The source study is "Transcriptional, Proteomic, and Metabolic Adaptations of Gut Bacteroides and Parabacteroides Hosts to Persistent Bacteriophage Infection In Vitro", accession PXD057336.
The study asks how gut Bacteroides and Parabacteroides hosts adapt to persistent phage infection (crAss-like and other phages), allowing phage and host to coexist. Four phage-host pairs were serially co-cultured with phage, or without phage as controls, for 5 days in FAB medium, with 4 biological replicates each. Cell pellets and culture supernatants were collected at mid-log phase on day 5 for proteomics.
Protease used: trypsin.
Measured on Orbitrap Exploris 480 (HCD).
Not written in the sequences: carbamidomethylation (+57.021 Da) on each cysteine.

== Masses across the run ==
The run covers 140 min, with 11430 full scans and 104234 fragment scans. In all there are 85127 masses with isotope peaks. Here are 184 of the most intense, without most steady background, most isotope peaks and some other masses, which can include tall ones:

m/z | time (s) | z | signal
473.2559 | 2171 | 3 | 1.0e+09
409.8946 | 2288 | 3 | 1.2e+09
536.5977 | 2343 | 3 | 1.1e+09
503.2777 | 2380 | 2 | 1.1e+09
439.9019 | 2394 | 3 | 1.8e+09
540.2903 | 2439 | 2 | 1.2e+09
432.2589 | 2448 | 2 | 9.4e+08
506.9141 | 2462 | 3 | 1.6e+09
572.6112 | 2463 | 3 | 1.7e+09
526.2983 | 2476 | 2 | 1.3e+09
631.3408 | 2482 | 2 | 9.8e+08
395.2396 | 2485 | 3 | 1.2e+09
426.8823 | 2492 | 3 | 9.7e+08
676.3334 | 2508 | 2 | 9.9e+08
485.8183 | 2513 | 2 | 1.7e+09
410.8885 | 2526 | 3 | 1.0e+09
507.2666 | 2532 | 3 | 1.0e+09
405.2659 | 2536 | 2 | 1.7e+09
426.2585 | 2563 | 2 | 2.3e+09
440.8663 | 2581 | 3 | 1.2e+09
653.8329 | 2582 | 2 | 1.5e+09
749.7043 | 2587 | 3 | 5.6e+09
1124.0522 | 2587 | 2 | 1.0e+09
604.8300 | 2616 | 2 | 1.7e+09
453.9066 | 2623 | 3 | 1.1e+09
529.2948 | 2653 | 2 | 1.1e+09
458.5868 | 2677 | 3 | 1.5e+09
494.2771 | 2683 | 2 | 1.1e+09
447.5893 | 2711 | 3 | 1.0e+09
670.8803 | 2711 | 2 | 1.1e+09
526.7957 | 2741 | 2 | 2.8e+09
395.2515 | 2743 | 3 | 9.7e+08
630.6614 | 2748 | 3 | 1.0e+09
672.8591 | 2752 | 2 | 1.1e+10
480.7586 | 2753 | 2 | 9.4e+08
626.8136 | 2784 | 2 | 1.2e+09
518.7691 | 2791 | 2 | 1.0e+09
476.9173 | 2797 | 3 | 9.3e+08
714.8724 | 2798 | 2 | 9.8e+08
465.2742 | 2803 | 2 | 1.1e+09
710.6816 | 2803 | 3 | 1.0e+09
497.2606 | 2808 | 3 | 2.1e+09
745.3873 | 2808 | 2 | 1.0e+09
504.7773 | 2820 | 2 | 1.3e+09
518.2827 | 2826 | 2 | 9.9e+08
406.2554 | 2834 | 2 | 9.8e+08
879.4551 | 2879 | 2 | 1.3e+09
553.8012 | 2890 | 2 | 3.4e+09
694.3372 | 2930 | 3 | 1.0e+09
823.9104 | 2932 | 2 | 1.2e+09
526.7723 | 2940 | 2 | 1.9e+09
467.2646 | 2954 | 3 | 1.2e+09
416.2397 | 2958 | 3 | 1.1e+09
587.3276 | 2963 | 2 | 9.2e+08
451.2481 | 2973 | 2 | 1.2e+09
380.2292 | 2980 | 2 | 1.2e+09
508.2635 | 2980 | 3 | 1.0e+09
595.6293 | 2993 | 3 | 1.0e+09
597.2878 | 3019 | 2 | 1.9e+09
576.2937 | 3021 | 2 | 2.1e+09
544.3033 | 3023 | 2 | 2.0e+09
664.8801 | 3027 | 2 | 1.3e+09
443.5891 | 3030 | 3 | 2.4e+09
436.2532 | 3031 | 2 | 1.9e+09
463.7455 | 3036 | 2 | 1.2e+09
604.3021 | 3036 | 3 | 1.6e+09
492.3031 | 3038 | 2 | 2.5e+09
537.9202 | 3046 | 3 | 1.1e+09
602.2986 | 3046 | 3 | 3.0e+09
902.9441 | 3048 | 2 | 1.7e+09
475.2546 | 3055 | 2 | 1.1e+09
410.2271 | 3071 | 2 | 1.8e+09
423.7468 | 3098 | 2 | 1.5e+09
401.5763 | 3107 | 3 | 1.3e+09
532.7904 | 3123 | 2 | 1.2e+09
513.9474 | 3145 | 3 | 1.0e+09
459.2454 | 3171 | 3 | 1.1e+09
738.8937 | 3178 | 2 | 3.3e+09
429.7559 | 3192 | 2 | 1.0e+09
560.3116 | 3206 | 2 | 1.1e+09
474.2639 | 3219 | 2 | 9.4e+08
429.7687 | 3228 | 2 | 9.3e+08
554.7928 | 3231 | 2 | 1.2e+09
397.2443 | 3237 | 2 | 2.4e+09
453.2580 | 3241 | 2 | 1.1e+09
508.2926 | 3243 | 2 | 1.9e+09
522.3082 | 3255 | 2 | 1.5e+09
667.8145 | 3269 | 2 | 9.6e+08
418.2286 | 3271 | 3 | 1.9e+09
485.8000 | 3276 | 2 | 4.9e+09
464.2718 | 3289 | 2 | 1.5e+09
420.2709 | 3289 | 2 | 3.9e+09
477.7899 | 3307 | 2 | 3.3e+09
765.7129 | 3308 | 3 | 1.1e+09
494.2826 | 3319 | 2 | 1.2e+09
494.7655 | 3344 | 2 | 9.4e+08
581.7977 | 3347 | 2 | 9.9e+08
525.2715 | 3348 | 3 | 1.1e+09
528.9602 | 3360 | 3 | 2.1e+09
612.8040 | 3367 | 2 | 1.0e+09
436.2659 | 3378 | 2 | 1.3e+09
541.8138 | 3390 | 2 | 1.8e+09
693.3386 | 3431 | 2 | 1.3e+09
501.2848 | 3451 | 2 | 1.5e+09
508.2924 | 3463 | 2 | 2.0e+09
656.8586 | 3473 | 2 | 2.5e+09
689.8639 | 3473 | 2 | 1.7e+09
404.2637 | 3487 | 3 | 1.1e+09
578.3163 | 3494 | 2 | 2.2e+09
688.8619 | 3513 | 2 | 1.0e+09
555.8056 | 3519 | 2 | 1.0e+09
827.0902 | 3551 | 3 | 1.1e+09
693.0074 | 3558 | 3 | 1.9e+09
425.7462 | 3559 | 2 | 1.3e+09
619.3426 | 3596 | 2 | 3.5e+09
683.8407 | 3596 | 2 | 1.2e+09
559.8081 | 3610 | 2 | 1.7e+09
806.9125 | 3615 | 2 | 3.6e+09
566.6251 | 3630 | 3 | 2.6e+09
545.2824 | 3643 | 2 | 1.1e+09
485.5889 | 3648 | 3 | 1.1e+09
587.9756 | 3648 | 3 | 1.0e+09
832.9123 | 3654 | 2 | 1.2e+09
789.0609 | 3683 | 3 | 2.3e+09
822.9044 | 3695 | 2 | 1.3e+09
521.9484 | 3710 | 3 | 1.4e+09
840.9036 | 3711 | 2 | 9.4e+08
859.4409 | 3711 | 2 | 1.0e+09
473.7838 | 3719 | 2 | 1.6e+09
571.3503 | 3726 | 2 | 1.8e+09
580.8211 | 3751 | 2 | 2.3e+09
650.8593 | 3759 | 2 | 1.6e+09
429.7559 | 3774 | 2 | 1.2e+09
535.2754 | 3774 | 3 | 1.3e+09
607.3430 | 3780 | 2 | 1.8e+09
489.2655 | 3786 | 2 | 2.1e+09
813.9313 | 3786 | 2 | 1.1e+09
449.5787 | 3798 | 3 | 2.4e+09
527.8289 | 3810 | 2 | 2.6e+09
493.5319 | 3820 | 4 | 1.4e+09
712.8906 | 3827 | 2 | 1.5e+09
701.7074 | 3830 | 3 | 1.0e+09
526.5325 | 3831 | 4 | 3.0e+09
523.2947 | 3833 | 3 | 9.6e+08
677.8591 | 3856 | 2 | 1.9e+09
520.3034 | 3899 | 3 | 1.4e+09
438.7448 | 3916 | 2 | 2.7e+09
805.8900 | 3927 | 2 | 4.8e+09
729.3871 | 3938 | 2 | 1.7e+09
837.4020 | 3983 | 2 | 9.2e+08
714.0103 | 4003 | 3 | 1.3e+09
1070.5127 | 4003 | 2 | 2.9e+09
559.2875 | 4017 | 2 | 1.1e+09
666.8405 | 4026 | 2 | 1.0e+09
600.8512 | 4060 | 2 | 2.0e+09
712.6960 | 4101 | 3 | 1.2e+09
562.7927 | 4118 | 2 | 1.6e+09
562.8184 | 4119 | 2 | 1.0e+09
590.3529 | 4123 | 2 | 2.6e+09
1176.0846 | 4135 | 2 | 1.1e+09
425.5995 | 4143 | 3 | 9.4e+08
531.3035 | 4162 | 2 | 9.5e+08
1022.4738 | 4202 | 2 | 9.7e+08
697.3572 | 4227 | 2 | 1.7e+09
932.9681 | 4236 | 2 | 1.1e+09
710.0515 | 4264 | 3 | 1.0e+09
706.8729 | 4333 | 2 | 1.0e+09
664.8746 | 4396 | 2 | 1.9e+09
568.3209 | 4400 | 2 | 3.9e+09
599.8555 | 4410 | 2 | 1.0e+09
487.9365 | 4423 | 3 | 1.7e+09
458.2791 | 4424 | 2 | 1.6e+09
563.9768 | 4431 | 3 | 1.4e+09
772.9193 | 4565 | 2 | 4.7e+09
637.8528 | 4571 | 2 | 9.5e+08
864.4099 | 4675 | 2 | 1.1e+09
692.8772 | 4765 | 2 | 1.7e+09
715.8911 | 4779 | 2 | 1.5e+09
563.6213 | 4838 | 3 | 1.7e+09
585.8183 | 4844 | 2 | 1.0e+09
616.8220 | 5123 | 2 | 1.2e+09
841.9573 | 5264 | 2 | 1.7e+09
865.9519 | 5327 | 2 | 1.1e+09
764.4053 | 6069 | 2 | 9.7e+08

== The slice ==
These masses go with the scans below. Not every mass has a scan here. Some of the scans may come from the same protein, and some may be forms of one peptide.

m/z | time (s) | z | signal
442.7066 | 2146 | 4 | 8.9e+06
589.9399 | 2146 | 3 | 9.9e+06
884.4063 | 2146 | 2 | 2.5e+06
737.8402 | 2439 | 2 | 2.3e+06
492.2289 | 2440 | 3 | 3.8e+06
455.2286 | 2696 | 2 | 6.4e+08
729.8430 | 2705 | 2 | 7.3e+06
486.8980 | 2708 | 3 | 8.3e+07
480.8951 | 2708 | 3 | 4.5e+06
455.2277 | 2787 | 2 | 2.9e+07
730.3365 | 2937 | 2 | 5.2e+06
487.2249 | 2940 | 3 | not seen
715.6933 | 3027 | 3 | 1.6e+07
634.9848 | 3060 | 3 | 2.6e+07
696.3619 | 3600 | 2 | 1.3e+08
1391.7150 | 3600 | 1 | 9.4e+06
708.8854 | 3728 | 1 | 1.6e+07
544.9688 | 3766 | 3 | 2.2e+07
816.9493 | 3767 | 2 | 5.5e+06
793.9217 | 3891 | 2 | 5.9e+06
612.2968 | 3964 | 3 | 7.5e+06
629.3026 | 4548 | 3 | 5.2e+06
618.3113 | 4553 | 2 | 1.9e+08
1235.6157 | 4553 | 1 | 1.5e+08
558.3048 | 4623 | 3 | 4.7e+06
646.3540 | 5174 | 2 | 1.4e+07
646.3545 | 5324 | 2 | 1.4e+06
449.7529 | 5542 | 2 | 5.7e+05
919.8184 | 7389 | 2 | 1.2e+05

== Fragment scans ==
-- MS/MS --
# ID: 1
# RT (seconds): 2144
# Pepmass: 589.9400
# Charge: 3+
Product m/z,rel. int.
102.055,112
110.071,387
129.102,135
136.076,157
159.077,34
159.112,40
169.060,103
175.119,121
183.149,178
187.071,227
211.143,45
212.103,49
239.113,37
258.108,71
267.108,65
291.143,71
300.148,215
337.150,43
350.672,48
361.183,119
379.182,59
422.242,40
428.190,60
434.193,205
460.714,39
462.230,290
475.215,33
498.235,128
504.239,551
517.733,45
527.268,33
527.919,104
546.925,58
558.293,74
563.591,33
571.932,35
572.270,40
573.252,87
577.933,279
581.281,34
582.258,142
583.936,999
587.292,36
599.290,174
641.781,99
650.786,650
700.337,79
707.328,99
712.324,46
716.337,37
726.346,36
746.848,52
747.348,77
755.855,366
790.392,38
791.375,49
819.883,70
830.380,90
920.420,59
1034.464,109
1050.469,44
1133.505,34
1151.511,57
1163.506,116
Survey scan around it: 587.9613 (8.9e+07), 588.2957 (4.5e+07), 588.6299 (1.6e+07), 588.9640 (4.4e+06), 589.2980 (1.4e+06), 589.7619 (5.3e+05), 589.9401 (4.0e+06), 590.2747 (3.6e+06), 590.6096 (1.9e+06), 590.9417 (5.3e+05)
Best candidate: EGAPIHENYGTHTGER
Confidence: 99%
Other contenders: n/a
Matched peaks: 102.055 (a1), 110.071 (imm H), 136.076 (imm Y), 159.077 (a2), 169.060 (b2-H2O), 175.119 (y1), 183.149 (int PI-CO), 187.071 (b2), 211.143 (int PI), 239.113 (int TH), 258.108 (b3), 267.108 (int HE), 291.143 (y5-H2O^2), 300.148 (y5^2), 337.150 (b4-H2O), 350.672 (y6^2), 361.183 (y3), 379.182 (y7^2), 460.714 (y8^2), 462.230 (y4), 504.239 (y13^3), 517.733 (y9^2), 527.919 (y14^3), 546.925 (y15^3), 573.252 (y10-H2O^2), 581.281 (y5-H2O), 582.258 (y10^2), 583.936 (precursor-H2O^3), 587.292 (b6-H2O), 599.290 (y5), 641.781 (y11-H2O^2), 650.786 (y11^2), 700.337 (y6), 707.328 (y12^2), 716.337 (b7-H2O), 746.848 (y13-H2O^2), 747.348 (y13-NH3^2), 755.855 (y13^2), 791.375 (y14^2), 819.883 (y15^2), 830.380 (b8-H2O), 920.420 (y8), 1034.464 (y9), 1050.469 (b10-H2O), 1151.511 (b11-H2O), 1163.506 (y10)

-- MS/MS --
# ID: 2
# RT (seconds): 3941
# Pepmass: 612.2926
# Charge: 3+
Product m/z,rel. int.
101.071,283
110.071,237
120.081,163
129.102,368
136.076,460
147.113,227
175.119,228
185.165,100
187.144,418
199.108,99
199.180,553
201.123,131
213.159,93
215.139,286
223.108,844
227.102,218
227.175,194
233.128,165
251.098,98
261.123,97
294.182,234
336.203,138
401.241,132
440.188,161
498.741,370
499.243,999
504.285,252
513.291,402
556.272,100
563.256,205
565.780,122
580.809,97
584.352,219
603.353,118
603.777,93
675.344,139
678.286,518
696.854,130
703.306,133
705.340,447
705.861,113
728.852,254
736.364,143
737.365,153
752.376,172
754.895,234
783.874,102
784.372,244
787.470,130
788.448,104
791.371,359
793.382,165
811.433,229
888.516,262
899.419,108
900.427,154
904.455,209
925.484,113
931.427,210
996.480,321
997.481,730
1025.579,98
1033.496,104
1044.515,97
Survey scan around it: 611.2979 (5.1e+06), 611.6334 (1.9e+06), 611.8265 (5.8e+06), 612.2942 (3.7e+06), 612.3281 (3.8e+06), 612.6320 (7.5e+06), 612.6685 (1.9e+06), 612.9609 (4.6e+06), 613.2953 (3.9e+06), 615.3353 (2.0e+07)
Best candidate: TSHNPPAPELLDLCDR
Confidence: 90%
Other contenders: n/a
Matched peaks: 110.071 (imm H), 175.119 (y1), 440.188 (b4), 563.256 (y4), 565.780 (y9^2), 678.286 (y5), 705.340 (b7), 784.372 (b8-H2O), 791.371 (y6), 904.455 (y7), 931.427 (b9), 1033.496 (y8), 1044.515 (b10)

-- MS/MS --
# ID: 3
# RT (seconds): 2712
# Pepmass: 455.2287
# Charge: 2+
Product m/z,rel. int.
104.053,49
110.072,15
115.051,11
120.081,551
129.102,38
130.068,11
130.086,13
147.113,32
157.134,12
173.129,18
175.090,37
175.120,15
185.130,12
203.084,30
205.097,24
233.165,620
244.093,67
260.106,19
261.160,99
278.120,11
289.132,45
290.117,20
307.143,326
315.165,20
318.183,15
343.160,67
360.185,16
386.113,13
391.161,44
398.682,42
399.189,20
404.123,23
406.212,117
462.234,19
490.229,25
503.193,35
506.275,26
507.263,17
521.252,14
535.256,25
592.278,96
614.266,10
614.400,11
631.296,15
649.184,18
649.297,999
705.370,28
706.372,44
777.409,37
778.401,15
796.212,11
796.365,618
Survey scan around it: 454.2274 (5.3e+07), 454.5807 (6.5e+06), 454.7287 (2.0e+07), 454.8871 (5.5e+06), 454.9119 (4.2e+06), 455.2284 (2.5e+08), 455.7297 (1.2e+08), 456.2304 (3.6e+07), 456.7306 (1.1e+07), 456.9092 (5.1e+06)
Best candidate: IFGGEVCK
Confidence: 99%
Other contenders: n/a
Matched peaks: 115.051 (int GG), 120.081 (imm F), 129.102 (y1-H2O), 130.086 (y1-NH3), 147.113 (y1), 205.097 (int FG), 233.165 (a2), 244.093 (int GGE), 260.106 (int VC), 261.160 (b2), 289.132 (y2-H2O), 290.117 (y2-NH3), 307.143 (y2), 318.183 (b3), 343.160 (int GGEV), 391.161 (int FGGE), 398.682 (y7^2), 406.212 (y3), 535.256 (y4), 592.278 (y5), 649.297 (y6), 796.365 (y7)

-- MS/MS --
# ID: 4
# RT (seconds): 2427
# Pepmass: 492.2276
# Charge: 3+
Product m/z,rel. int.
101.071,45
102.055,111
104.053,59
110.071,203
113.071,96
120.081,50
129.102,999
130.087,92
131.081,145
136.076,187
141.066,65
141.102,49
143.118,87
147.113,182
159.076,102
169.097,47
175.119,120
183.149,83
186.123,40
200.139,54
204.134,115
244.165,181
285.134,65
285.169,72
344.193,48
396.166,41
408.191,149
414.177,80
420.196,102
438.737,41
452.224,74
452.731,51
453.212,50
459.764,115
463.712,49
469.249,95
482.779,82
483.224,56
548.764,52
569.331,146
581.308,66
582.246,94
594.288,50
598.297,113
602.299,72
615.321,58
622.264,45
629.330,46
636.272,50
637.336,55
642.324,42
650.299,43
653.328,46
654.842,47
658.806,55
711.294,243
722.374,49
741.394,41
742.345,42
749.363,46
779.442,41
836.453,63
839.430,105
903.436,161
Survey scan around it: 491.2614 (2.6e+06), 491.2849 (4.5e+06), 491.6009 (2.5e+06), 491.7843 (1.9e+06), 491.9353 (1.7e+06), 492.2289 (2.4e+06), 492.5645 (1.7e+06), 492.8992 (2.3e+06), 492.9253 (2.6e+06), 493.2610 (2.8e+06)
Best candidate: GTEFHPGNNIGM[Oxidation]GK
Confidence: 99%
Other contenders: n/a
Matched peaks: 102.055 (imm E), 104.053 (imm M), 110.071 (imm H), 120.081 (imm F), 129.102 (y1-H2O), 130.087 (y1-NH3), 131.081 (a2), 141.066 (b2-H2O), 147.113 (y1), 159.076 (b2), 186.123 (y2-H2O), 204.134 (y2), 344.193 (y4-CH4SO), 396.166 (int EFH-H2O), 408.191 (y4), 414.177 (int EFH), 452.224 (y9^2), 594.288 (y11^2), 636.272 (b12^2), 650.299 (y12-NH3^2), 658.806 (y12^2), 749.363 (y7), 903.436 (y9)

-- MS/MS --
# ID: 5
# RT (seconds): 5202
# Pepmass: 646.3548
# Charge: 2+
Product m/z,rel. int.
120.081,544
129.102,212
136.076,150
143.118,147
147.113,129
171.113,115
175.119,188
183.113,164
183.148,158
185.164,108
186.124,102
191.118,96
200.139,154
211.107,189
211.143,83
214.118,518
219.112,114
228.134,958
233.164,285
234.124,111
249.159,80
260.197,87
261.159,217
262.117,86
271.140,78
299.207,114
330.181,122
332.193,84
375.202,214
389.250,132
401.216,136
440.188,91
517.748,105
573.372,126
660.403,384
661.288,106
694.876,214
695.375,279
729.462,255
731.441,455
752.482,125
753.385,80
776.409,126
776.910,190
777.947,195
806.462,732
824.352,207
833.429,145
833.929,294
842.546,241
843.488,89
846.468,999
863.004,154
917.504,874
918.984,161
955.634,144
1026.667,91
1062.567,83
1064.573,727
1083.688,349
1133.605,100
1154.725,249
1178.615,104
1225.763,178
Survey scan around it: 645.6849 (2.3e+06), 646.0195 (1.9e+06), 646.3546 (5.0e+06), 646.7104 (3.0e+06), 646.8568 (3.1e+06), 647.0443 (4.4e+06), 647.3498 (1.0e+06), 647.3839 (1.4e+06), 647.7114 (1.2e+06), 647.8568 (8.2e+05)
Best candidate: LNFADASTALLR
Confidence: 99%
Other contenders: n/a
Matched peaks: 120.081 (imm F), 175.119 (y1), 191.118 (int FA-CO), 200.139 (a2), 211.107 (b2-NH3), 219.112 (int FA), 228.134 (b2), 234.124 (int NF-CO), 262.117 (int NF), 375.202 (b3), 573.372 (y5), 660.403 (y6), 731.441 (y7), 846.468 (y8), 917.504 (y9), 1064.573 (y10), 1178.615 (y11)
Another precursor seems to contribute: GGVIGGGSGAAAGAIIGGLIGKGK/3 at m/z 646.71, with 147.113 (y1), 214.118 (b3), 389.250 (y4), 729.462 (y8), 842.546 (y9), 955.634 (y10), 1026.667 (y11), 1083.688 (y12), 1154.725 (y13), 1225.763 (y14)

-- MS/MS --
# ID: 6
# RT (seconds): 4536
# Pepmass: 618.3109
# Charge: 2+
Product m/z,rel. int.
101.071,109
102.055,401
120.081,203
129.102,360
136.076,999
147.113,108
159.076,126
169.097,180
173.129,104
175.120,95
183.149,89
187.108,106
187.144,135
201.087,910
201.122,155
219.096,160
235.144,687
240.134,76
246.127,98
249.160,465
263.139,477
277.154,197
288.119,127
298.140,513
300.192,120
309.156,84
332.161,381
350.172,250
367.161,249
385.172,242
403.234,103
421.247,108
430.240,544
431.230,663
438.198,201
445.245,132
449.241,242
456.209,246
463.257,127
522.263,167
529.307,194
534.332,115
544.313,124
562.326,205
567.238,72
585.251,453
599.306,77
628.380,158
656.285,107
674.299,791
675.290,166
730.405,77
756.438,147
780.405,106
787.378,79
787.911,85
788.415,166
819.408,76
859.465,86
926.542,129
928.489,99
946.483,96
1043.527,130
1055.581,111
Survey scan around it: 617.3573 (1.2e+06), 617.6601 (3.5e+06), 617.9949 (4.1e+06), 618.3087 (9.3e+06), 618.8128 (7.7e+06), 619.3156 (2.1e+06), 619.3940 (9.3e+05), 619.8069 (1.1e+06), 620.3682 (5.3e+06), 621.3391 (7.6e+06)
Best candidate: YVSVIPAESAEA
Confidence: 99%
Other contenders: n/a
Matched peaks: 102.055 (imm E), 136.076 (imm Y), 159.076 (int SA), 169.097 (int PA), 187.108 (int VS), 201.087 (y2-H2O), 219.096 (y2), 235.144 (a2), 263.139 (b2), 288.119 (int AES), 298.140 (int PAE), 300.192 (int SVI), 332.161 (b3-H2O), 350.172 (b3), 385.172 (int PAES), 421.247 (a4), 431.230 (b4-H2O), 449.241 (b4), 456.209 (int PAESA), 544.313 (b5-H2O), 562.326 (b5), 585.251 (int PAESAE), 656.285 (y7-H2O), 674.299 (y7), 730.405 (b7), 787.378 (y8), 859.465 (b8), 928.489 (b9-H2O), 946.483 (b9)

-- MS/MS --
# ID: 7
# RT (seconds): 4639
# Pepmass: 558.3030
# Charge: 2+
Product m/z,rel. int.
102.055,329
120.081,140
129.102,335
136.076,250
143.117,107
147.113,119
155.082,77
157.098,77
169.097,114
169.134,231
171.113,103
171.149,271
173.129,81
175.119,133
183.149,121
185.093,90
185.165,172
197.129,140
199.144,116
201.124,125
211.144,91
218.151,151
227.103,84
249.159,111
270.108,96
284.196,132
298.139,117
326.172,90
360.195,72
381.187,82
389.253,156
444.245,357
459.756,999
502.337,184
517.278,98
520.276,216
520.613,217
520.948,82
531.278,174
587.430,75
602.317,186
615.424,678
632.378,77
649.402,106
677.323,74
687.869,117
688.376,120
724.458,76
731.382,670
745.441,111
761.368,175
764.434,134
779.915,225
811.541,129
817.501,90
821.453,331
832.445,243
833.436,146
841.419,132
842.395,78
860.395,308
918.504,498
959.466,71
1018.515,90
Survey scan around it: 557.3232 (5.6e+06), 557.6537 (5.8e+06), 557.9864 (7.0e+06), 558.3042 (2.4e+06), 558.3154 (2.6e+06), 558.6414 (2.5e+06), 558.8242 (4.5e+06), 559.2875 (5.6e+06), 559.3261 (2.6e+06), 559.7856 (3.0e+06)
Best candidate: unassigned
Several fragments fit a peptide of similar m/z: KFLLLPVEEASPEAK/3 at m/z 557.65, with 147.113 (y1), 218.151 (y2), 389.253 (b3), 444.245 (y4), 502.337 (b4), 531.278 (y5), 602.317 (y6), 615.424 (b5), 811.541 (b7), 860.395 (y8), 959.466 (y9)

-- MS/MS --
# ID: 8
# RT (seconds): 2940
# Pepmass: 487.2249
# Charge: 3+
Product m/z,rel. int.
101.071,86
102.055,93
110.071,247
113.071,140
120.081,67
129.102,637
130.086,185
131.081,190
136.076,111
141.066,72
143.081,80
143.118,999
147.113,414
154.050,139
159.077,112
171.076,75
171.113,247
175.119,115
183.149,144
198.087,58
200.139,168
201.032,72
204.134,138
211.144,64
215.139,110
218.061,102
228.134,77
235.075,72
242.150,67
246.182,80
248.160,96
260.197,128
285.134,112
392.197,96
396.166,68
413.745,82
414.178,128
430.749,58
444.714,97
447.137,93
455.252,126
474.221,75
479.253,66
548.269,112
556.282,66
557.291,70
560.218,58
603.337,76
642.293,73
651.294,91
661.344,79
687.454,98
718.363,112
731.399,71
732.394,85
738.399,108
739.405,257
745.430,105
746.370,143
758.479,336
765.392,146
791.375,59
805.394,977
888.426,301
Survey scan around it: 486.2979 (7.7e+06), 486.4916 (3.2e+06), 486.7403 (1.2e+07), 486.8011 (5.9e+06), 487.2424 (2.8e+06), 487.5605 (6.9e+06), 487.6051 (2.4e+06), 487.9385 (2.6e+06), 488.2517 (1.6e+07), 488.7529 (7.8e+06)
Best candidate: GTEFHPGN[Deamidated]NIGMGK
Confidence: 45%
Other contenders: GTEFHPGNN[Deamidated]IGMGK - 40%
Matched peaks (top candidate): 102.055 (imm E), 110.071 (imm H), 120.081 (imm F), 129.102 (y1-H2O), 130.086 (y1-NH3), 131.081 (a2), 141.066 (b2-H2O), 147.113 (y1), 159.077 (b2), 204.134 (y2), 392.197 (y4), 396.166 (int EFH-H2O), 414.178 (int EFH), 444.714 (y9^2), 642.293 (y12-H2O^2), 651.294 (y12^2), 791.375 (y8), 888.426 (y9)

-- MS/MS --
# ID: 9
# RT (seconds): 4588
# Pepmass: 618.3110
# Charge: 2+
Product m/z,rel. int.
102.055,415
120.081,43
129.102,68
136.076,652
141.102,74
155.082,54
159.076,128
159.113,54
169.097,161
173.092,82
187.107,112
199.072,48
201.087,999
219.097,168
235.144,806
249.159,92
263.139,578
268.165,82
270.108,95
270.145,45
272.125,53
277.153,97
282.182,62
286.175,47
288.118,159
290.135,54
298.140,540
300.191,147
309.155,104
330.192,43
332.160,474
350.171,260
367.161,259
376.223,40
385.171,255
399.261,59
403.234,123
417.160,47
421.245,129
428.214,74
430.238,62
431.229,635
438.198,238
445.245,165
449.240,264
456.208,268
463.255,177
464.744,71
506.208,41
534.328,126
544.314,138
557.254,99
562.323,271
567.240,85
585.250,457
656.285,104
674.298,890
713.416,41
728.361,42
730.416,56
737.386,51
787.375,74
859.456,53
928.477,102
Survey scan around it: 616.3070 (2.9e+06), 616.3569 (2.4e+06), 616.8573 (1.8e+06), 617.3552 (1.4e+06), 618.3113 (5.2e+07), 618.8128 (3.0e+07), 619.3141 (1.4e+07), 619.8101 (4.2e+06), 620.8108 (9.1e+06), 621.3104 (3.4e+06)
The same precursor as scan 6. Recurring here: that scan's b3, b4, b5, b7, b8, y2, y7 and y8.
Best candidate: YVSVIPAESAEA
Confidence: 99%
Other contenders: n/a
Matched peaks: 102.055 (imm E), 136.076 (imm Y), 141.102 (int PA-CO), 159.076 (int SA), 159.113 (int VS-CO), 169.097 (int PA), 187.107 (int VS), 201.087 (y2-H2O), 219.097 (y2), 235.144 (a2), 263.139 (b2), 268.165 (int VSV-H2O), 270.108 (int AES-H2O), 272.125 (y3-H2O), 282.182 (int IPA), 286.175 (int VSV), 288.118 (int AES), 290.135 (y3), 298.140 (int PAE), 300.191 (int SVI), 332.160 (b3-H2O), 350.171 (b3), 385.171 (int PAES), 399.261 (int VSVI), 417.160 (int ESAE), 421.245 (a4), 431.229 (b4-H2O), 449.240 (b4), 456.208 (int PAESA), 506.208 (y5), 534.328 (a5), 544.314 (b5-H2O), 562.323 (b5), 585.250 (int PAESAE), 656.285 (y7-H2O), 674.298 (y7), 730.416 (b7), 787.375 (y8), 859.456 (b8), 928.477 (b9-H2O)

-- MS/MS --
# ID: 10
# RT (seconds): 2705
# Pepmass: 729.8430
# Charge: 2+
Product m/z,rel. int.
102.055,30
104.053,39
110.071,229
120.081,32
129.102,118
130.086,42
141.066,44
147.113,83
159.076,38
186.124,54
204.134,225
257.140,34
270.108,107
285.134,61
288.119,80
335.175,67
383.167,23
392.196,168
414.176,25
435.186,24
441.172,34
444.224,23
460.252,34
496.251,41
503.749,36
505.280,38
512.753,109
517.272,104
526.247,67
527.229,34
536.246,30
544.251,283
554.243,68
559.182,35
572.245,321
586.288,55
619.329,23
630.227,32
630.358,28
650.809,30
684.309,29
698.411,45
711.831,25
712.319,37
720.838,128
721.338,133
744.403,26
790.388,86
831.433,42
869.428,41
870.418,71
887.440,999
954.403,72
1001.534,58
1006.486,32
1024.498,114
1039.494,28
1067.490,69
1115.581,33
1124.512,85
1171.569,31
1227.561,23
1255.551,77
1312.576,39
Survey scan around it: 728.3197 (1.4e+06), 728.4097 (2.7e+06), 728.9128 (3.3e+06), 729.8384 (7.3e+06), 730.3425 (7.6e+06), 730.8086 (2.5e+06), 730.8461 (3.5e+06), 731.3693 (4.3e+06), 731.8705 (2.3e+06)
Relative to scan 4, this peptide measures about 15.99 Da lighter. The peaks in common include scan 4's b2, y1 and y2. Moved by the same mass, divided by the ion's charge: that scan's y4 to 392.196, y9 to 887.440, y9^2 to 444.224, y11^2 to 586.288, y12^2 to 650.809.
Best candidate: GTEFHPGNNIGMGK
Confidence: 99%
Other contenders: n/a
Matched peaks: 102.055 (imm E), 104.053 (imm M), 110.071 (imm H), 120.081 (imm F), 129.102 (y1-H2O), 130.086 (y1-NH3), 141.066 (b2-H2O), 147.113 (y1), 159.076 (b2), 186.124 (y2-H2O), 204.134 (y2), 257.140 (int FH-CO), 270.108 (b3-H2O), 285.134 (int FH), 288.119 (b3), 335.175 (y3), 383.167 (int PGNN), 392.196 (y4), 414.176 (int EFH), 435.186 (b4), 444.224 (y9^2), 496.251 (int PGNNI), 505.280 (y5), 512.753 (y10^2), 544.251 (a5), 572.245 (b5), 586.288 (y11^2), 619.329 (y6), 650.809 (y12^2), 720.838 (precursor-H2O^2), 721.338 (precursor-H2O^2 M+1), 790.388 (y8), 870.418 (y9-NH3), 887.440 (y9), 954.403 (b9), 1024.498 (y10), 1039.494 (a10), 1067.490 (b10), 1124.512 (b11), 1171.569 (y11), 1227.561 (a12), 1255.551 (b12), 1312.576 (b13)

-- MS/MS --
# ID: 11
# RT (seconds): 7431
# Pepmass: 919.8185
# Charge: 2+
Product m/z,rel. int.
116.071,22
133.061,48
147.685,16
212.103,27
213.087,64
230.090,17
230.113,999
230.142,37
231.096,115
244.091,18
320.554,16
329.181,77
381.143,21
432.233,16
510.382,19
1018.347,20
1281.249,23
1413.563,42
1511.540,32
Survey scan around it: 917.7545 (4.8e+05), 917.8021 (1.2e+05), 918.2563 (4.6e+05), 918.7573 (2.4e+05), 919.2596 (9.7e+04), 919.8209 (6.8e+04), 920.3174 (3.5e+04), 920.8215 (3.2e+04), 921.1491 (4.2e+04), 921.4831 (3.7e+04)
Best candidate: not identified

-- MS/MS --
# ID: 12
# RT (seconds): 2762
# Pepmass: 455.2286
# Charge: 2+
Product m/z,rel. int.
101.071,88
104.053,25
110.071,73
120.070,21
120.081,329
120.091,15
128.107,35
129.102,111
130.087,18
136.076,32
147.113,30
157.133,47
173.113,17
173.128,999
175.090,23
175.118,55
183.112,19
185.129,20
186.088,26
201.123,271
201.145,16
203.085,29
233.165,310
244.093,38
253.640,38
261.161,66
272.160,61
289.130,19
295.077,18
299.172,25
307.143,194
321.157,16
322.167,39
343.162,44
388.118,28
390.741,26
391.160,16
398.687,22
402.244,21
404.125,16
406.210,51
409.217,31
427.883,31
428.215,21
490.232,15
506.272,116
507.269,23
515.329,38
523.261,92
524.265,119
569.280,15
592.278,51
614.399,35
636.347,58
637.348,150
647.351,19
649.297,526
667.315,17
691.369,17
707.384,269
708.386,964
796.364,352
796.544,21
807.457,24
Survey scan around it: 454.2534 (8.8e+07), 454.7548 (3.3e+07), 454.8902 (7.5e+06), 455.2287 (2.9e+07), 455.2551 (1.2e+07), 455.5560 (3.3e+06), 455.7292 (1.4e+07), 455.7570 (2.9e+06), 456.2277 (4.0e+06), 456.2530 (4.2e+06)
Same precursor as scan 3. Recurring here: scan 3's b2, y1, y2, y3, y5, y6, y7 and y7^2.
Best candidate: IFGGEVCK
Confidence: 99%
Other contenders: n/a
Matched peaks: 120.081 (imm F), 129.102 (y1-H2O), 130.087 (y1-NH3), 147.113 (y1), 233.165 (a2), 244.093 (int GGE), 261.161 (b2), 289.130 (y2-H2O), 307.143 (y2), 343.162 (int GGEV), 391.160 (int FGGE), 398.687 (y7^2), 406.210 (y3), 592.278 (y5), 649.297 (y6), 796.364 (y7)

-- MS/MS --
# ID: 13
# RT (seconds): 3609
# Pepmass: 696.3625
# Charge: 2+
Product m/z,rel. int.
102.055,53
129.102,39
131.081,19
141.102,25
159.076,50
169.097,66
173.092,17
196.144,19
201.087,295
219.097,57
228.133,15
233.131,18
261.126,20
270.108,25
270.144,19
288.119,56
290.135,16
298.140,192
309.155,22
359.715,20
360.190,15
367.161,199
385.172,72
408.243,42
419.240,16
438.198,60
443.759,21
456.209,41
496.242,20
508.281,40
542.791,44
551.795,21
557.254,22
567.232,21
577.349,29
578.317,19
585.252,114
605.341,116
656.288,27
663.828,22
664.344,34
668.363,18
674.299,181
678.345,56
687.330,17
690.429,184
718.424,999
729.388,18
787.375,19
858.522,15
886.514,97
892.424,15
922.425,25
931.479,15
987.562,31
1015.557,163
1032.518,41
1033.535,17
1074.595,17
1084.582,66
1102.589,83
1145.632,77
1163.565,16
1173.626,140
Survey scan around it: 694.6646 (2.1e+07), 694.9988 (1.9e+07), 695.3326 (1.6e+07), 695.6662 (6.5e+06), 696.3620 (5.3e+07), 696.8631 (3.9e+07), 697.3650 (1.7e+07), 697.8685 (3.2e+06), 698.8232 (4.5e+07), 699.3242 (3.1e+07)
Compared with scan 9, this peptide measures about 156.10 Da heavier. Shared peaks include that scan's y2, y3 and y7. Moved by the same mass: scan 9's b2 to 419.240 (b3 here), b4 to 605.341 (b5 here), b5 to 718.424 (b6 here), b7 to 886.514 (b8 here), b8 to 1015.557 (b9 here).
Best candidate: RYVSVIPAESAEA
Confidence: 99%
Other contenders: n/a
Matched peaks: 102.055 (imm E), 131.081 (int SA-CO), 141.102 (int PA-CO), 159.076 (int SA), 169.097 (int PA), 201.087 (y2-H2O), 219.097 (y2), 270.108 (int AES-H2O), 288.119 (int AES), 290.135 (y3), 298.140 (int PAE), 359.715 (b6^2), 385.172 (int PAES), 408.243 (b7^2), 419.240 (b3), 443.759 (b8^2), 456.209 (int PAESA), 508.281 (b9^2), 542.791 (b10-H2O^2), 551.795 (b10^2), 577.349 (a5), 585.252 (int PAESAE), 605.341 (b5), 656.288 (y7-H2O), 674.299 (y7), 690.429 (a6), 718.424 (b6), 858.522 (a8), 886.514 (b8), 987.562 (a9), 1015.557 (b9), 1074.595 (a10), 1084.582 (b10-H2O), 1102.589 (b10), 1145.632 (a11), 1173.626 (b11)

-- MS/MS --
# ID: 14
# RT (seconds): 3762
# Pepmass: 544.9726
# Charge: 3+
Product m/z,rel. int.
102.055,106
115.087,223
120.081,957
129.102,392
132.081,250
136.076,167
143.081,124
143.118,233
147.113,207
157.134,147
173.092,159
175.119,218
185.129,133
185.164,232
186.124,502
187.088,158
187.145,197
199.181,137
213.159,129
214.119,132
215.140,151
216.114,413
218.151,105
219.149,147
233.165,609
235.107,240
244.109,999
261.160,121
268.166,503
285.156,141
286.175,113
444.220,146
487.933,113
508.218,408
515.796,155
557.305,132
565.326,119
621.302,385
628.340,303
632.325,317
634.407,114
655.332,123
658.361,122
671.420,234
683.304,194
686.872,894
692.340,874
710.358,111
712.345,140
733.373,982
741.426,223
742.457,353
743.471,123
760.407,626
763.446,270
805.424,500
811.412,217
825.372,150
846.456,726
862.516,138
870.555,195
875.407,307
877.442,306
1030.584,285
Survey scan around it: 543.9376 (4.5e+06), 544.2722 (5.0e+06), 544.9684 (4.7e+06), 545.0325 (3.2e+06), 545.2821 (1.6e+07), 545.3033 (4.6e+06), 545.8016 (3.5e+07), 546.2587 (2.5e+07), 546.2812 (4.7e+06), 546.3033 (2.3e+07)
Compared with scan 3, the neutral mass is about 723.45 Da heavier. The peaks in common include that scan's b2. Moved by the same mass, divided by the ion's charge: scan 3's y1 to 870.555 (y8 here), y2 to 1030.584 (y9 here), y7^2 to 760.407 (y14^2 here).
Best candidate: IFGGEVCKAGNIIVR
Confidence: 90%
Other contenders: n/a
Matched peaks: 102.055 (imm E), 120.081 (imm F), 175.119 (y1), 233.165 (a2), 261.160 (b2), 285.156 (int GNI), 515.796 (y9^2), 565.326 (y10^2), 658.361 (y12^2), 671.420 (y6), 686.872 (y13^2), 742.457 (y7), 760.407 (y14^2), 870.555 (y8), 1030.584 (y9)
Another precursor seems to contribute: ATILALGEM[Oxidation]R/2 at m/z 545.80, with 173.092 (b2), 286.175 (b3), 508.218 (y4), 621.302 (y5), 692.340 (y6), 805.424 (y7)

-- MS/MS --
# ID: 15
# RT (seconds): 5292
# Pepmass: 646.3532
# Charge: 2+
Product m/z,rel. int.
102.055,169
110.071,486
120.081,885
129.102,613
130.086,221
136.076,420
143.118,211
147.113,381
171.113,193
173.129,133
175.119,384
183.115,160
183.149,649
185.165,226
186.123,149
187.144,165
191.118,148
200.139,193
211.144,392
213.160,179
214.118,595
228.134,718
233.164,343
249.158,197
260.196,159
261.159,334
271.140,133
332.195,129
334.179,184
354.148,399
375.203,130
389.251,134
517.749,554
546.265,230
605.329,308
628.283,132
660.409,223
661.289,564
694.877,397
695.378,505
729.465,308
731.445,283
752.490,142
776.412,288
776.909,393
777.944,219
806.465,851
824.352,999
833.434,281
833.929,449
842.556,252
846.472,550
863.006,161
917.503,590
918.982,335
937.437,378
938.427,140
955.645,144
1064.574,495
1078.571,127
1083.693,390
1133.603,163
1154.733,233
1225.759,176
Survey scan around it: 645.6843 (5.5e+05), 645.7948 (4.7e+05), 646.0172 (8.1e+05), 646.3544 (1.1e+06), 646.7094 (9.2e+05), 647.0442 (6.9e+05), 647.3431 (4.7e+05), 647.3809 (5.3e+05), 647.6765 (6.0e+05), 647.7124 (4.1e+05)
Same precursor as scan 5, but 2 min later. Recurring here: scan 5's b2, b3, y1, y6, y7, y8, y9 and y10.
Best candidate: LNFADASTALLR
Confidence: 99%
Other contenders: n/a
Matched peaks: 120.081 (imm F), 175.119 (y1), 200.139 (a2), 228.134 (b2), 375.203 (b3), 660.409 (y6), 731.445 (y7), 846.472 (y8), 917.503 (y9), 1064.574 (y10)
Another precursor seems to contribute: GGVIGGGSGAAAGAIIGGLIGKGK/3 at m/z 646.71, with 147.113 (y1), 214.118 (b3), 389.251 (y4), 729.465 (y8), 1083.693 (y12), 1154.733 (y13), 1225.759 (y14)

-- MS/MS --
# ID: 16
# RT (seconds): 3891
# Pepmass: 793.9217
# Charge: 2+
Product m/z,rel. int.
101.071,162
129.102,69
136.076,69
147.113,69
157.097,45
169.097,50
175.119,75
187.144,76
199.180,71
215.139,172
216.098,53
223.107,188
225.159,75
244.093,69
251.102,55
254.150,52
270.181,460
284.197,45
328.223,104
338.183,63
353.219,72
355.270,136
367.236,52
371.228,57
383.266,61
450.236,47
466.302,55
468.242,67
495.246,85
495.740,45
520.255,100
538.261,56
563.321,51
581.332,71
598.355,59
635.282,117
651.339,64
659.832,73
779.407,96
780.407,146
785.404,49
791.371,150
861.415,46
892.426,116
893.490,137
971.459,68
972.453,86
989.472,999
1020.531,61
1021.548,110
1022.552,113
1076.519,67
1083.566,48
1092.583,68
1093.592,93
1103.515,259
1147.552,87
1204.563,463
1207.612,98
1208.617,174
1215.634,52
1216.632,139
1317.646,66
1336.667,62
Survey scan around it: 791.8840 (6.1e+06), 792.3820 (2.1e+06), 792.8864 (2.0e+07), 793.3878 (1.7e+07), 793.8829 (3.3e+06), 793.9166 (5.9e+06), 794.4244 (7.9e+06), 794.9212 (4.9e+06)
Best candidate: VGLITNPTGVDNQMK
Confidence: 90%
Other contenders: n/a
Matched peaks: 101.071 (imm Q), 129.102 (a2), 147.113 (y1), 157.097 (b2), 187.144 (int IT-CO), 215.139 (int IT), 216.098 (int TN), 270.181 (b3), 284.197 (int GLI), 328.223 (int LIT), 355.270 (a4), 383.266 (b4), 466.302 (b5-H2O), 520.255 (y4), 581.332 (b6-NH3), 598.355 (b6), 635.282 (y5), 785.404 (precursor-NH3^2), 791.371 (y7), 892.426 (y8), 971.459 (y9-H2O), 972.453 (y9-NH3), 989.472 (y9), 1103.515 (y10), 1204.563 (y11), 1317.646 (y12)

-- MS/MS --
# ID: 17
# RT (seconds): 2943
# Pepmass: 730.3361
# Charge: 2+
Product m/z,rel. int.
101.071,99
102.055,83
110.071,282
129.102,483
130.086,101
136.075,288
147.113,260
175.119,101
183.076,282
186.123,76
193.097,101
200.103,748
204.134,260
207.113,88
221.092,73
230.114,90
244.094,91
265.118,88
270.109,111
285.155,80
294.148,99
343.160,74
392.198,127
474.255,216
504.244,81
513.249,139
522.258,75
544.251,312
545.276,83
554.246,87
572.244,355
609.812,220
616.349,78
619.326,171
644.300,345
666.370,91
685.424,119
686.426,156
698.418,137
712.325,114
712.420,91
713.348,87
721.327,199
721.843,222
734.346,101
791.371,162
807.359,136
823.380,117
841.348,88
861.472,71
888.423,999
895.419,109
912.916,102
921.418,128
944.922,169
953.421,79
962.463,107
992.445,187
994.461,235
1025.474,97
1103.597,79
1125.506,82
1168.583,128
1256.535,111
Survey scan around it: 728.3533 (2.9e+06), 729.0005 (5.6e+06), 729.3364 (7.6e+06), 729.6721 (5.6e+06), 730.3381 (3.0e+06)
Relative to scan 10, this peptide measures about 0.99 Da heavier. Shared peaks include that scan's b5, y1, y2, y4 and y6. Shifted by that mass: that scan's b11 to 1125.506, b12 to 1256.535, y8 to 791.371, y9 to 888.423, y10 to 1025.474.
Best candidate: GTEFHPGN[Deamidated]NIGMGK
Confidence: 98%
Other contenders: n/a
Matched peaks: 102.055 (imm E), 110.071 (imm H), 129.102 (y1-H2O), 130.086 (y1-NH3), 147.113 (y1), 186.123 (y2-H2O), 204.134 (y2), 270.109 (b3-H2O), 285.155 (int NIG), 343.160 (int N[Deamidated]NI), 392.198 (y4), 513.249 (y10^2), 544.251 (a5), 554.246 (b5-H2O), 572.244 (b5), 619.326 (y6), 721.327 (precursor-H2O^2), 734.346 (y7), 791.371 (y8), 841.348 (b8), 888.423 (y9), 1025.474 (y10), 1125.506 (b11), 1256.535 (b12)

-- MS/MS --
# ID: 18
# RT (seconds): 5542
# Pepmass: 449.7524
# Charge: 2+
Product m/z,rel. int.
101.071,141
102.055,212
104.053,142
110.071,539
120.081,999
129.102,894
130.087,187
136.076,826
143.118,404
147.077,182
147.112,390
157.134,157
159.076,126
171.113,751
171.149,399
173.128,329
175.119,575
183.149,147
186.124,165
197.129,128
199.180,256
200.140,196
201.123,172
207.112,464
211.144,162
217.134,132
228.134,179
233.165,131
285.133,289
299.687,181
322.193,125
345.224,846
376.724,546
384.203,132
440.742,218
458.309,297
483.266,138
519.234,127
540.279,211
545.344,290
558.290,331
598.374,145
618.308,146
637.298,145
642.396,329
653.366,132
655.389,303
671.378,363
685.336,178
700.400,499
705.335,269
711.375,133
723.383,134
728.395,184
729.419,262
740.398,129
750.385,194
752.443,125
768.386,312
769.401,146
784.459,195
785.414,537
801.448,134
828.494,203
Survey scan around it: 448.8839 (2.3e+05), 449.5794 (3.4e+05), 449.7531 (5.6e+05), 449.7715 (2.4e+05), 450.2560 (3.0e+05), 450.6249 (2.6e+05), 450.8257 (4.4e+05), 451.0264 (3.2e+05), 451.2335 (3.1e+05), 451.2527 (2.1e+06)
Best candidate: LNGLKEGAP
Confidence: 50%
Other contenders: n/a
Matched peaks: 102.055 (imm E), 200.140 (a2), 228.134 (b2), 384.203 (y8-H2O^2), 440.742 (precursor-H2O^2), 483.266 (y5-H2O), 653.366 (y7-H2O), 655.389 (b6), 671.378 (y7), 768.386 (y8-NH3), 785.414 (y8)

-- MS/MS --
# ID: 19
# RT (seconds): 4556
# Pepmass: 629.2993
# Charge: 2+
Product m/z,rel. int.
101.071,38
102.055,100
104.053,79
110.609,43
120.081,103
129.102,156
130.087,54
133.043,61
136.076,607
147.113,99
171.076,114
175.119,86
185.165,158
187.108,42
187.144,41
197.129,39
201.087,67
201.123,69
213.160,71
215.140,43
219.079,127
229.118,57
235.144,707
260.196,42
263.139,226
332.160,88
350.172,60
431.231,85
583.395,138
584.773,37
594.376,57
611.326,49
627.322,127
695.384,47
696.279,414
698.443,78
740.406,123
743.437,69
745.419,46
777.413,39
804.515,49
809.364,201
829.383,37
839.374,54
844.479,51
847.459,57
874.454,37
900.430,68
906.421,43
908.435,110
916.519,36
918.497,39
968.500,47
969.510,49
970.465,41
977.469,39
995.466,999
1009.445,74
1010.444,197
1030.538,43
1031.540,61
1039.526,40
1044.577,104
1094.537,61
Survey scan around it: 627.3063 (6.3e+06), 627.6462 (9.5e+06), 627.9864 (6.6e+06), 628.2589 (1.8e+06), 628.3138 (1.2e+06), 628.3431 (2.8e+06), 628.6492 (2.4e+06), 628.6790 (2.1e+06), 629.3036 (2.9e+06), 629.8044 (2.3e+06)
Compared with scan 9, this peptide measures about 21.98 Da heavier. Shared peaks include that scan's b2 and b3. Shifted by that mass: that scan's y7 to 696.279, y8 to 809.364.
Best candidate: YVSVIPAESAEA with a sodium ion in place of a proton (+21.982 Da) (unlocalised)
Confidence: 90%
Other contenders: n/a
Matched peaks: 102.055 (imm E), 136.076 (imm Y), 185.165 (int VI-CO), 187.108 (int VS), 201.087 (y2-H2O), 213.160 (int VI), 235.144 (a2), 263.139 (b2), 332.160 (b3-H2O), 350.172 (b3), 431.231 (b4-H2O), 696.279 (y7), 809.364 (y8), 908.435 (y9), 995.466 (y10), 1094.537 (y11)

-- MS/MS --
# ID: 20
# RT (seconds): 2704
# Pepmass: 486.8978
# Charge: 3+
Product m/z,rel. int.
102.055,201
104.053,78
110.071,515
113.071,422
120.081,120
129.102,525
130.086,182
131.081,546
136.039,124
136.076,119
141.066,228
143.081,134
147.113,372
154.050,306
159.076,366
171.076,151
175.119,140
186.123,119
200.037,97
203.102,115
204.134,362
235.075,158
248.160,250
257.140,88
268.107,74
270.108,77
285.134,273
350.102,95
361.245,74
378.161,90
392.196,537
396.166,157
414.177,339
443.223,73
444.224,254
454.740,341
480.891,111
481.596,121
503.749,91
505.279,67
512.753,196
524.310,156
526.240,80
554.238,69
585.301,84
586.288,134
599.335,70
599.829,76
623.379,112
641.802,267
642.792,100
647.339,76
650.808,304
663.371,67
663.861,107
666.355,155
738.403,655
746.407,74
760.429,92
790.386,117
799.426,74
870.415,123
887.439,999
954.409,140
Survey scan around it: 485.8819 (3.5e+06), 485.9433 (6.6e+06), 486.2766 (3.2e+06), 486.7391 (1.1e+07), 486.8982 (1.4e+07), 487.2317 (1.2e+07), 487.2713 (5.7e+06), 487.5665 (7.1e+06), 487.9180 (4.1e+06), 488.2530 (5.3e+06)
The same neutral mass as scan 10, in a different charge state and at about the same time. Shared peaks include scan 10's y4, y5, y8, y9, y9^2, y10^2, y11^2 and y12^2.
Best candidate: GTEFHPGNNIGMGK
Confidence: 99%
Other contenders: n/a
Matched peaks: 102.055 (imm E), 104.053 (imm M), 110.071 (imm H), 120.081 (imm F), 129.102 (y1-H2O), 130.086 (y1-NH3), 131.081 (a2), 141.066 (b2-H2O), 147.113 (y1), 159.076 (b2), 186.123 (y2-H2O), 204.134 (y2), 257.140 (int FH-CO), 270.108 (b3-H2O), 285.134 (int FH), 392.196 (y4), 396.166 (int EFH-H2O), 414.177 (int EFH), 444.224 (y9^2), 480.891 (precursor-H2O^3), 505.279 (y5), 512.753 (y10^2), 554.238 (b5-H2O), 586.288 (y11^2), 641.802 (y12-H2O^2), 650.808 (y12^2), 790.386 (y8), 870.415 (y9-NH3), 887.439 (y9), 954.409 (b9)
Another precursor seems to contribute: SM[Oxidation]DVYITK/2 at m/z 486.74, with 235.075 (b2), 248.160 (y2), 350.102 (b3), 361.245 (y3), 524.310 (y4), 623.379 (y5), 738.403 (y6)

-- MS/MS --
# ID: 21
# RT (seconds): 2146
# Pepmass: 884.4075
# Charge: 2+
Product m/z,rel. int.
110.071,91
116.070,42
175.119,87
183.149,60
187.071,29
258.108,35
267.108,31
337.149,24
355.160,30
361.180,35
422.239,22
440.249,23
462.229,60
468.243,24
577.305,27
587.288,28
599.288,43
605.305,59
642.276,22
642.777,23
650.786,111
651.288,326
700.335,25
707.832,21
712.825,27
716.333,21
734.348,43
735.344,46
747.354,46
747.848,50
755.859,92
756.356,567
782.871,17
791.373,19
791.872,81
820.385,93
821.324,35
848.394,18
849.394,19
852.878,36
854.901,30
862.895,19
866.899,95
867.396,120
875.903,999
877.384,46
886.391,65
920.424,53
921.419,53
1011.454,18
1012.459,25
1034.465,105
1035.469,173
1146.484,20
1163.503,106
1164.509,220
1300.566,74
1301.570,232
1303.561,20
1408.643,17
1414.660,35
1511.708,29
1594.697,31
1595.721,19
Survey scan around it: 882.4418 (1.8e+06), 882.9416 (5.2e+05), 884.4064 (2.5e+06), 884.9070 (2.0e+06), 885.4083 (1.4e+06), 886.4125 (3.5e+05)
The same neutral mass as scan 1, at another charge and at about the same time. The peaks in common include scan 1's y5, y6, y8, y9, y10, y11^2, y13^2 and y14^2.
Best candidate: EGAPIHENYGTHTGER
Confidence: 99%
Other contenders: n/a
Matched peaks: 110.071 (imm H), 175.119 (y1), 187.071 (b2), 258.108 (b3), 267.108 (int HE), 337.149 (b4-H2O), 355.160 (b4), 361.180 (y3), 440.249 (a5), 462.229 (y4), 468.243 (b5), 577.305 (a6), 587.288 (b6-H2O), 599.288 (y5), 605.305 (b6), 642.276 (y11-NH3^2), 642.777 (y11-NH3^2 M+1), 650.786 (y11^2), 700.335 (y6), 716.333 (b7-H2O), 734.348 (b7), 755.859 (y13^2), 782.871 (y14-NH3^2), 791.373 (y14^2), 848.394 (b8), 849.394 (b8 M+1), 875.903 (precursor-NH3^2), 920.424 (y8), 1011.454 (b9), 1034.465 (y9), 1146.484 (y10-NH3), 1163.503 (y10), 1300.566 (y11)

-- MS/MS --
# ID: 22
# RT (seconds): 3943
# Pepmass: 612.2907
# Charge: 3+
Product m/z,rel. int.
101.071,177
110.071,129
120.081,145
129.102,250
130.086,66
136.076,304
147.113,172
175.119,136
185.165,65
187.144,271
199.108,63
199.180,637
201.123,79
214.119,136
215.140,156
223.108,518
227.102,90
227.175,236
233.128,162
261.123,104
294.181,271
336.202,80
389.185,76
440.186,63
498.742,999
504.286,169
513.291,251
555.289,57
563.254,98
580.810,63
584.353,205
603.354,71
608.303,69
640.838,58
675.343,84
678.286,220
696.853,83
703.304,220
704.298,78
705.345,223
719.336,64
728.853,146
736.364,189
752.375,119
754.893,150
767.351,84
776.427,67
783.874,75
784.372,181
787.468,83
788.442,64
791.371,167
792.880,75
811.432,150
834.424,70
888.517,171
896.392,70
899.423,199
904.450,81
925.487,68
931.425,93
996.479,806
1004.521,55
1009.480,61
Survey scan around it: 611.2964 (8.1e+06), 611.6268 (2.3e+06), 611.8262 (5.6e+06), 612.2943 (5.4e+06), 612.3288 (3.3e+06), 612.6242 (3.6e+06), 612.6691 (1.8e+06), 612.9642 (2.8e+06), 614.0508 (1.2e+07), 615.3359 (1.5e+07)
Same precursor as scan 2 and at about the same time. Recurring here: that scan's b4, b9, y1, y4, y5, y6 and y7.
Best candidate: TSHNPPAPELLDLCDR
Confidence: 90%
Other contenders: n/a
Matched peaks: 110.071 (imm H), 175.119 (y1), 440.186 (b4), 563.254 (y4), 678.286 (y5), 784.372 (b8-H2O), 791.371 (y6), 904.450 (y7), 931.425 (b9)
Another precursor seems to contribute: ILPYQQADFK/2 at m/z 611.83, with 147.113 (y1), 227.175 (b2), 294.181 (y2), 608.303 (y5), 736.364 (y6), 899.423 (y7), 996.479 (y8)

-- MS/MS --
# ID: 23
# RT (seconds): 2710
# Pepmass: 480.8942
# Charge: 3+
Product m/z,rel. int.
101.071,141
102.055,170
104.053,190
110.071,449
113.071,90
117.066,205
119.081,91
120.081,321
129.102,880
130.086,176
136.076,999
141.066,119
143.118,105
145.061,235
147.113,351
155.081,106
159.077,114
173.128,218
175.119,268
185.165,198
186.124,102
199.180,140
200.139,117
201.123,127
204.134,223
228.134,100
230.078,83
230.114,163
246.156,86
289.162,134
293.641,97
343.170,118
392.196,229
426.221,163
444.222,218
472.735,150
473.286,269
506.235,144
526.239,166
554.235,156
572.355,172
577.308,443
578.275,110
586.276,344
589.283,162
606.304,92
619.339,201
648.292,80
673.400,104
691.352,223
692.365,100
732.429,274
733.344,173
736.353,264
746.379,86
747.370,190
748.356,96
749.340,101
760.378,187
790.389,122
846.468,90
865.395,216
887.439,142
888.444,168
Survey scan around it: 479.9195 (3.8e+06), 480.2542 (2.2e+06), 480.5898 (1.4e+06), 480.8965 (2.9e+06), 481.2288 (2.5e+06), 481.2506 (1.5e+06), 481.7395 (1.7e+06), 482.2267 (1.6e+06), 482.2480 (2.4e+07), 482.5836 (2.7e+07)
Compared with scan 10, this peptide measures about 18.01 Da lighter. Recurring here: that scan's b2, y1, y2, y4, y8, y9 and y9^2. Moved by the same mass: that scan's b5 to 554.235.
Best candidate: GTE[Dehydrated]FHPGNNIGMGK
Confidence: 75%
Other contenders: GT[Dehydrated]EFHPGNNIGMGK - 15%
Matched peaks (top candidate): 104.053 (imm M), 110.071 (imm H), 120.081 (imm F), 129.102 (y1-H2O), 130.086 (y1-NH3), 141.066 (b2-H2O), 147.113 (y1), 159.077 (b2), 186.124 (y2-H2O), 204.134 (y2), 392.196 (y4), 444.222 (y9^2), 526.239 (a5), 554.235 (b5), 790.389 (y8), 887.439 (y9)

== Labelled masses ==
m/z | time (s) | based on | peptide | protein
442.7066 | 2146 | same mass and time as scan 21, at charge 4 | EGAPIHENYGTHTGER | ygjK
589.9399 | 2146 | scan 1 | EGAPIHENYGTHTGER | ygjK
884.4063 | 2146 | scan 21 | EGAPIHENYGTHTGER | ygjK
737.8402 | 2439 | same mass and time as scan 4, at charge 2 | GTEFHPGNNIGM[Oxidation]GK | rpmA
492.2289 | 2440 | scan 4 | GTEFHPGNNIGM[Oxidation]GK | rpmA
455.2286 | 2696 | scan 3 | IFGGEVCK | rpmA
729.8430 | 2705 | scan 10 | GTEFHPGNNIGMGK | rpmA
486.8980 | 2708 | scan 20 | GTEFHPGNNIGMGK | rpmA
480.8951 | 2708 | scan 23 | GTE[Dehydrated]FHPGNNIGMGK (site uncertain) | rpmA
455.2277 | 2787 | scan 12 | IFGGEVCK | rpmA
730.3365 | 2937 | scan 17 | GTEFHPGN[Deamidated]NIGMGK | rpmA
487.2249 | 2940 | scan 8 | GTEFHPGN[Deamidated]NIGMGK (only a guess) | rpmA, if the peptide is right
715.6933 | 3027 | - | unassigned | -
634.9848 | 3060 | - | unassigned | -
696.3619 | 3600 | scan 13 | RYVSVIPAESAEA | rpmA
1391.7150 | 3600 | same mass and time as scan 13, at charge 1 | RYVSVIPAESAEA | rpmA
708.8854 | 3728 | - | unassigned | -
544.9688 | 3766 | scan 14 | IFGGEVCKAGNIIVR | rpmA
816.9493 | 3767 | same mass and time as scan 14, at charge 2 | IFGGEVCKAGNIIVR | rpmA
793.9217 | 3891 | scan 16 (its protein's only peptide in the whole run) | VGLITNPTGVDNQMK | DUF1343 domain-containing protein (A0A414LCK8) (rests on one peptide)
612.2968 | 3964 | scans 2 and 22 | TSHNPPAPELLDLCDR | DUF4982 domain-containing protein (A0AAQ0LRF8)
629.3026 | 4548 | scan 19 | YVSVIPAESAEA with a sodium ion in place of a proton (+21.982 Da) (unlocalised) | rpmA
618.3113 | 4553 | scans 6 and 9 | YVSVIPAESAEA | rpmA
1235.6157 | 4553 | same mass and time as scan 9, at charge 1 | YVSVIPAESAEA | rpmA
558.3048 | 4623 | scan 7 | unassigned | -
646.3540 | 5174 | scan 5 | LNFADASTALLR | ygjK
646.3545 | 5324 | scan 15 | LNFADASTALLR | ygjK
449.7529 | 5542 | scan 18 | LNGLKEGAP (only a guess) | ygjK, if the peptide is right
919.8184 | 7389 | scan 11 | unassigned | -

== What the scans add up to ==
- Scans 1, 5, 15 and 21: 2 peptides of Glucosidase YgjK (ygjK, A0A6N2X2A3, Bacteroides intestinalis). These scans cover residues 134-145 and 605-620 of its 642 residues. Scan 18 may belong here too.
- Scans 3, 4, 6, 9, 10, 12, 13, 14, 17, 19, 20 and 23: 5 peptides of Large ribosomal subunit protein bL27 (rpmA, A0A3E4KZW0, Bacteroides intestinalis). These scans cover residues 25-39, 42-55 and 77-89 of its 89 residues. Scan 8 may belong here too.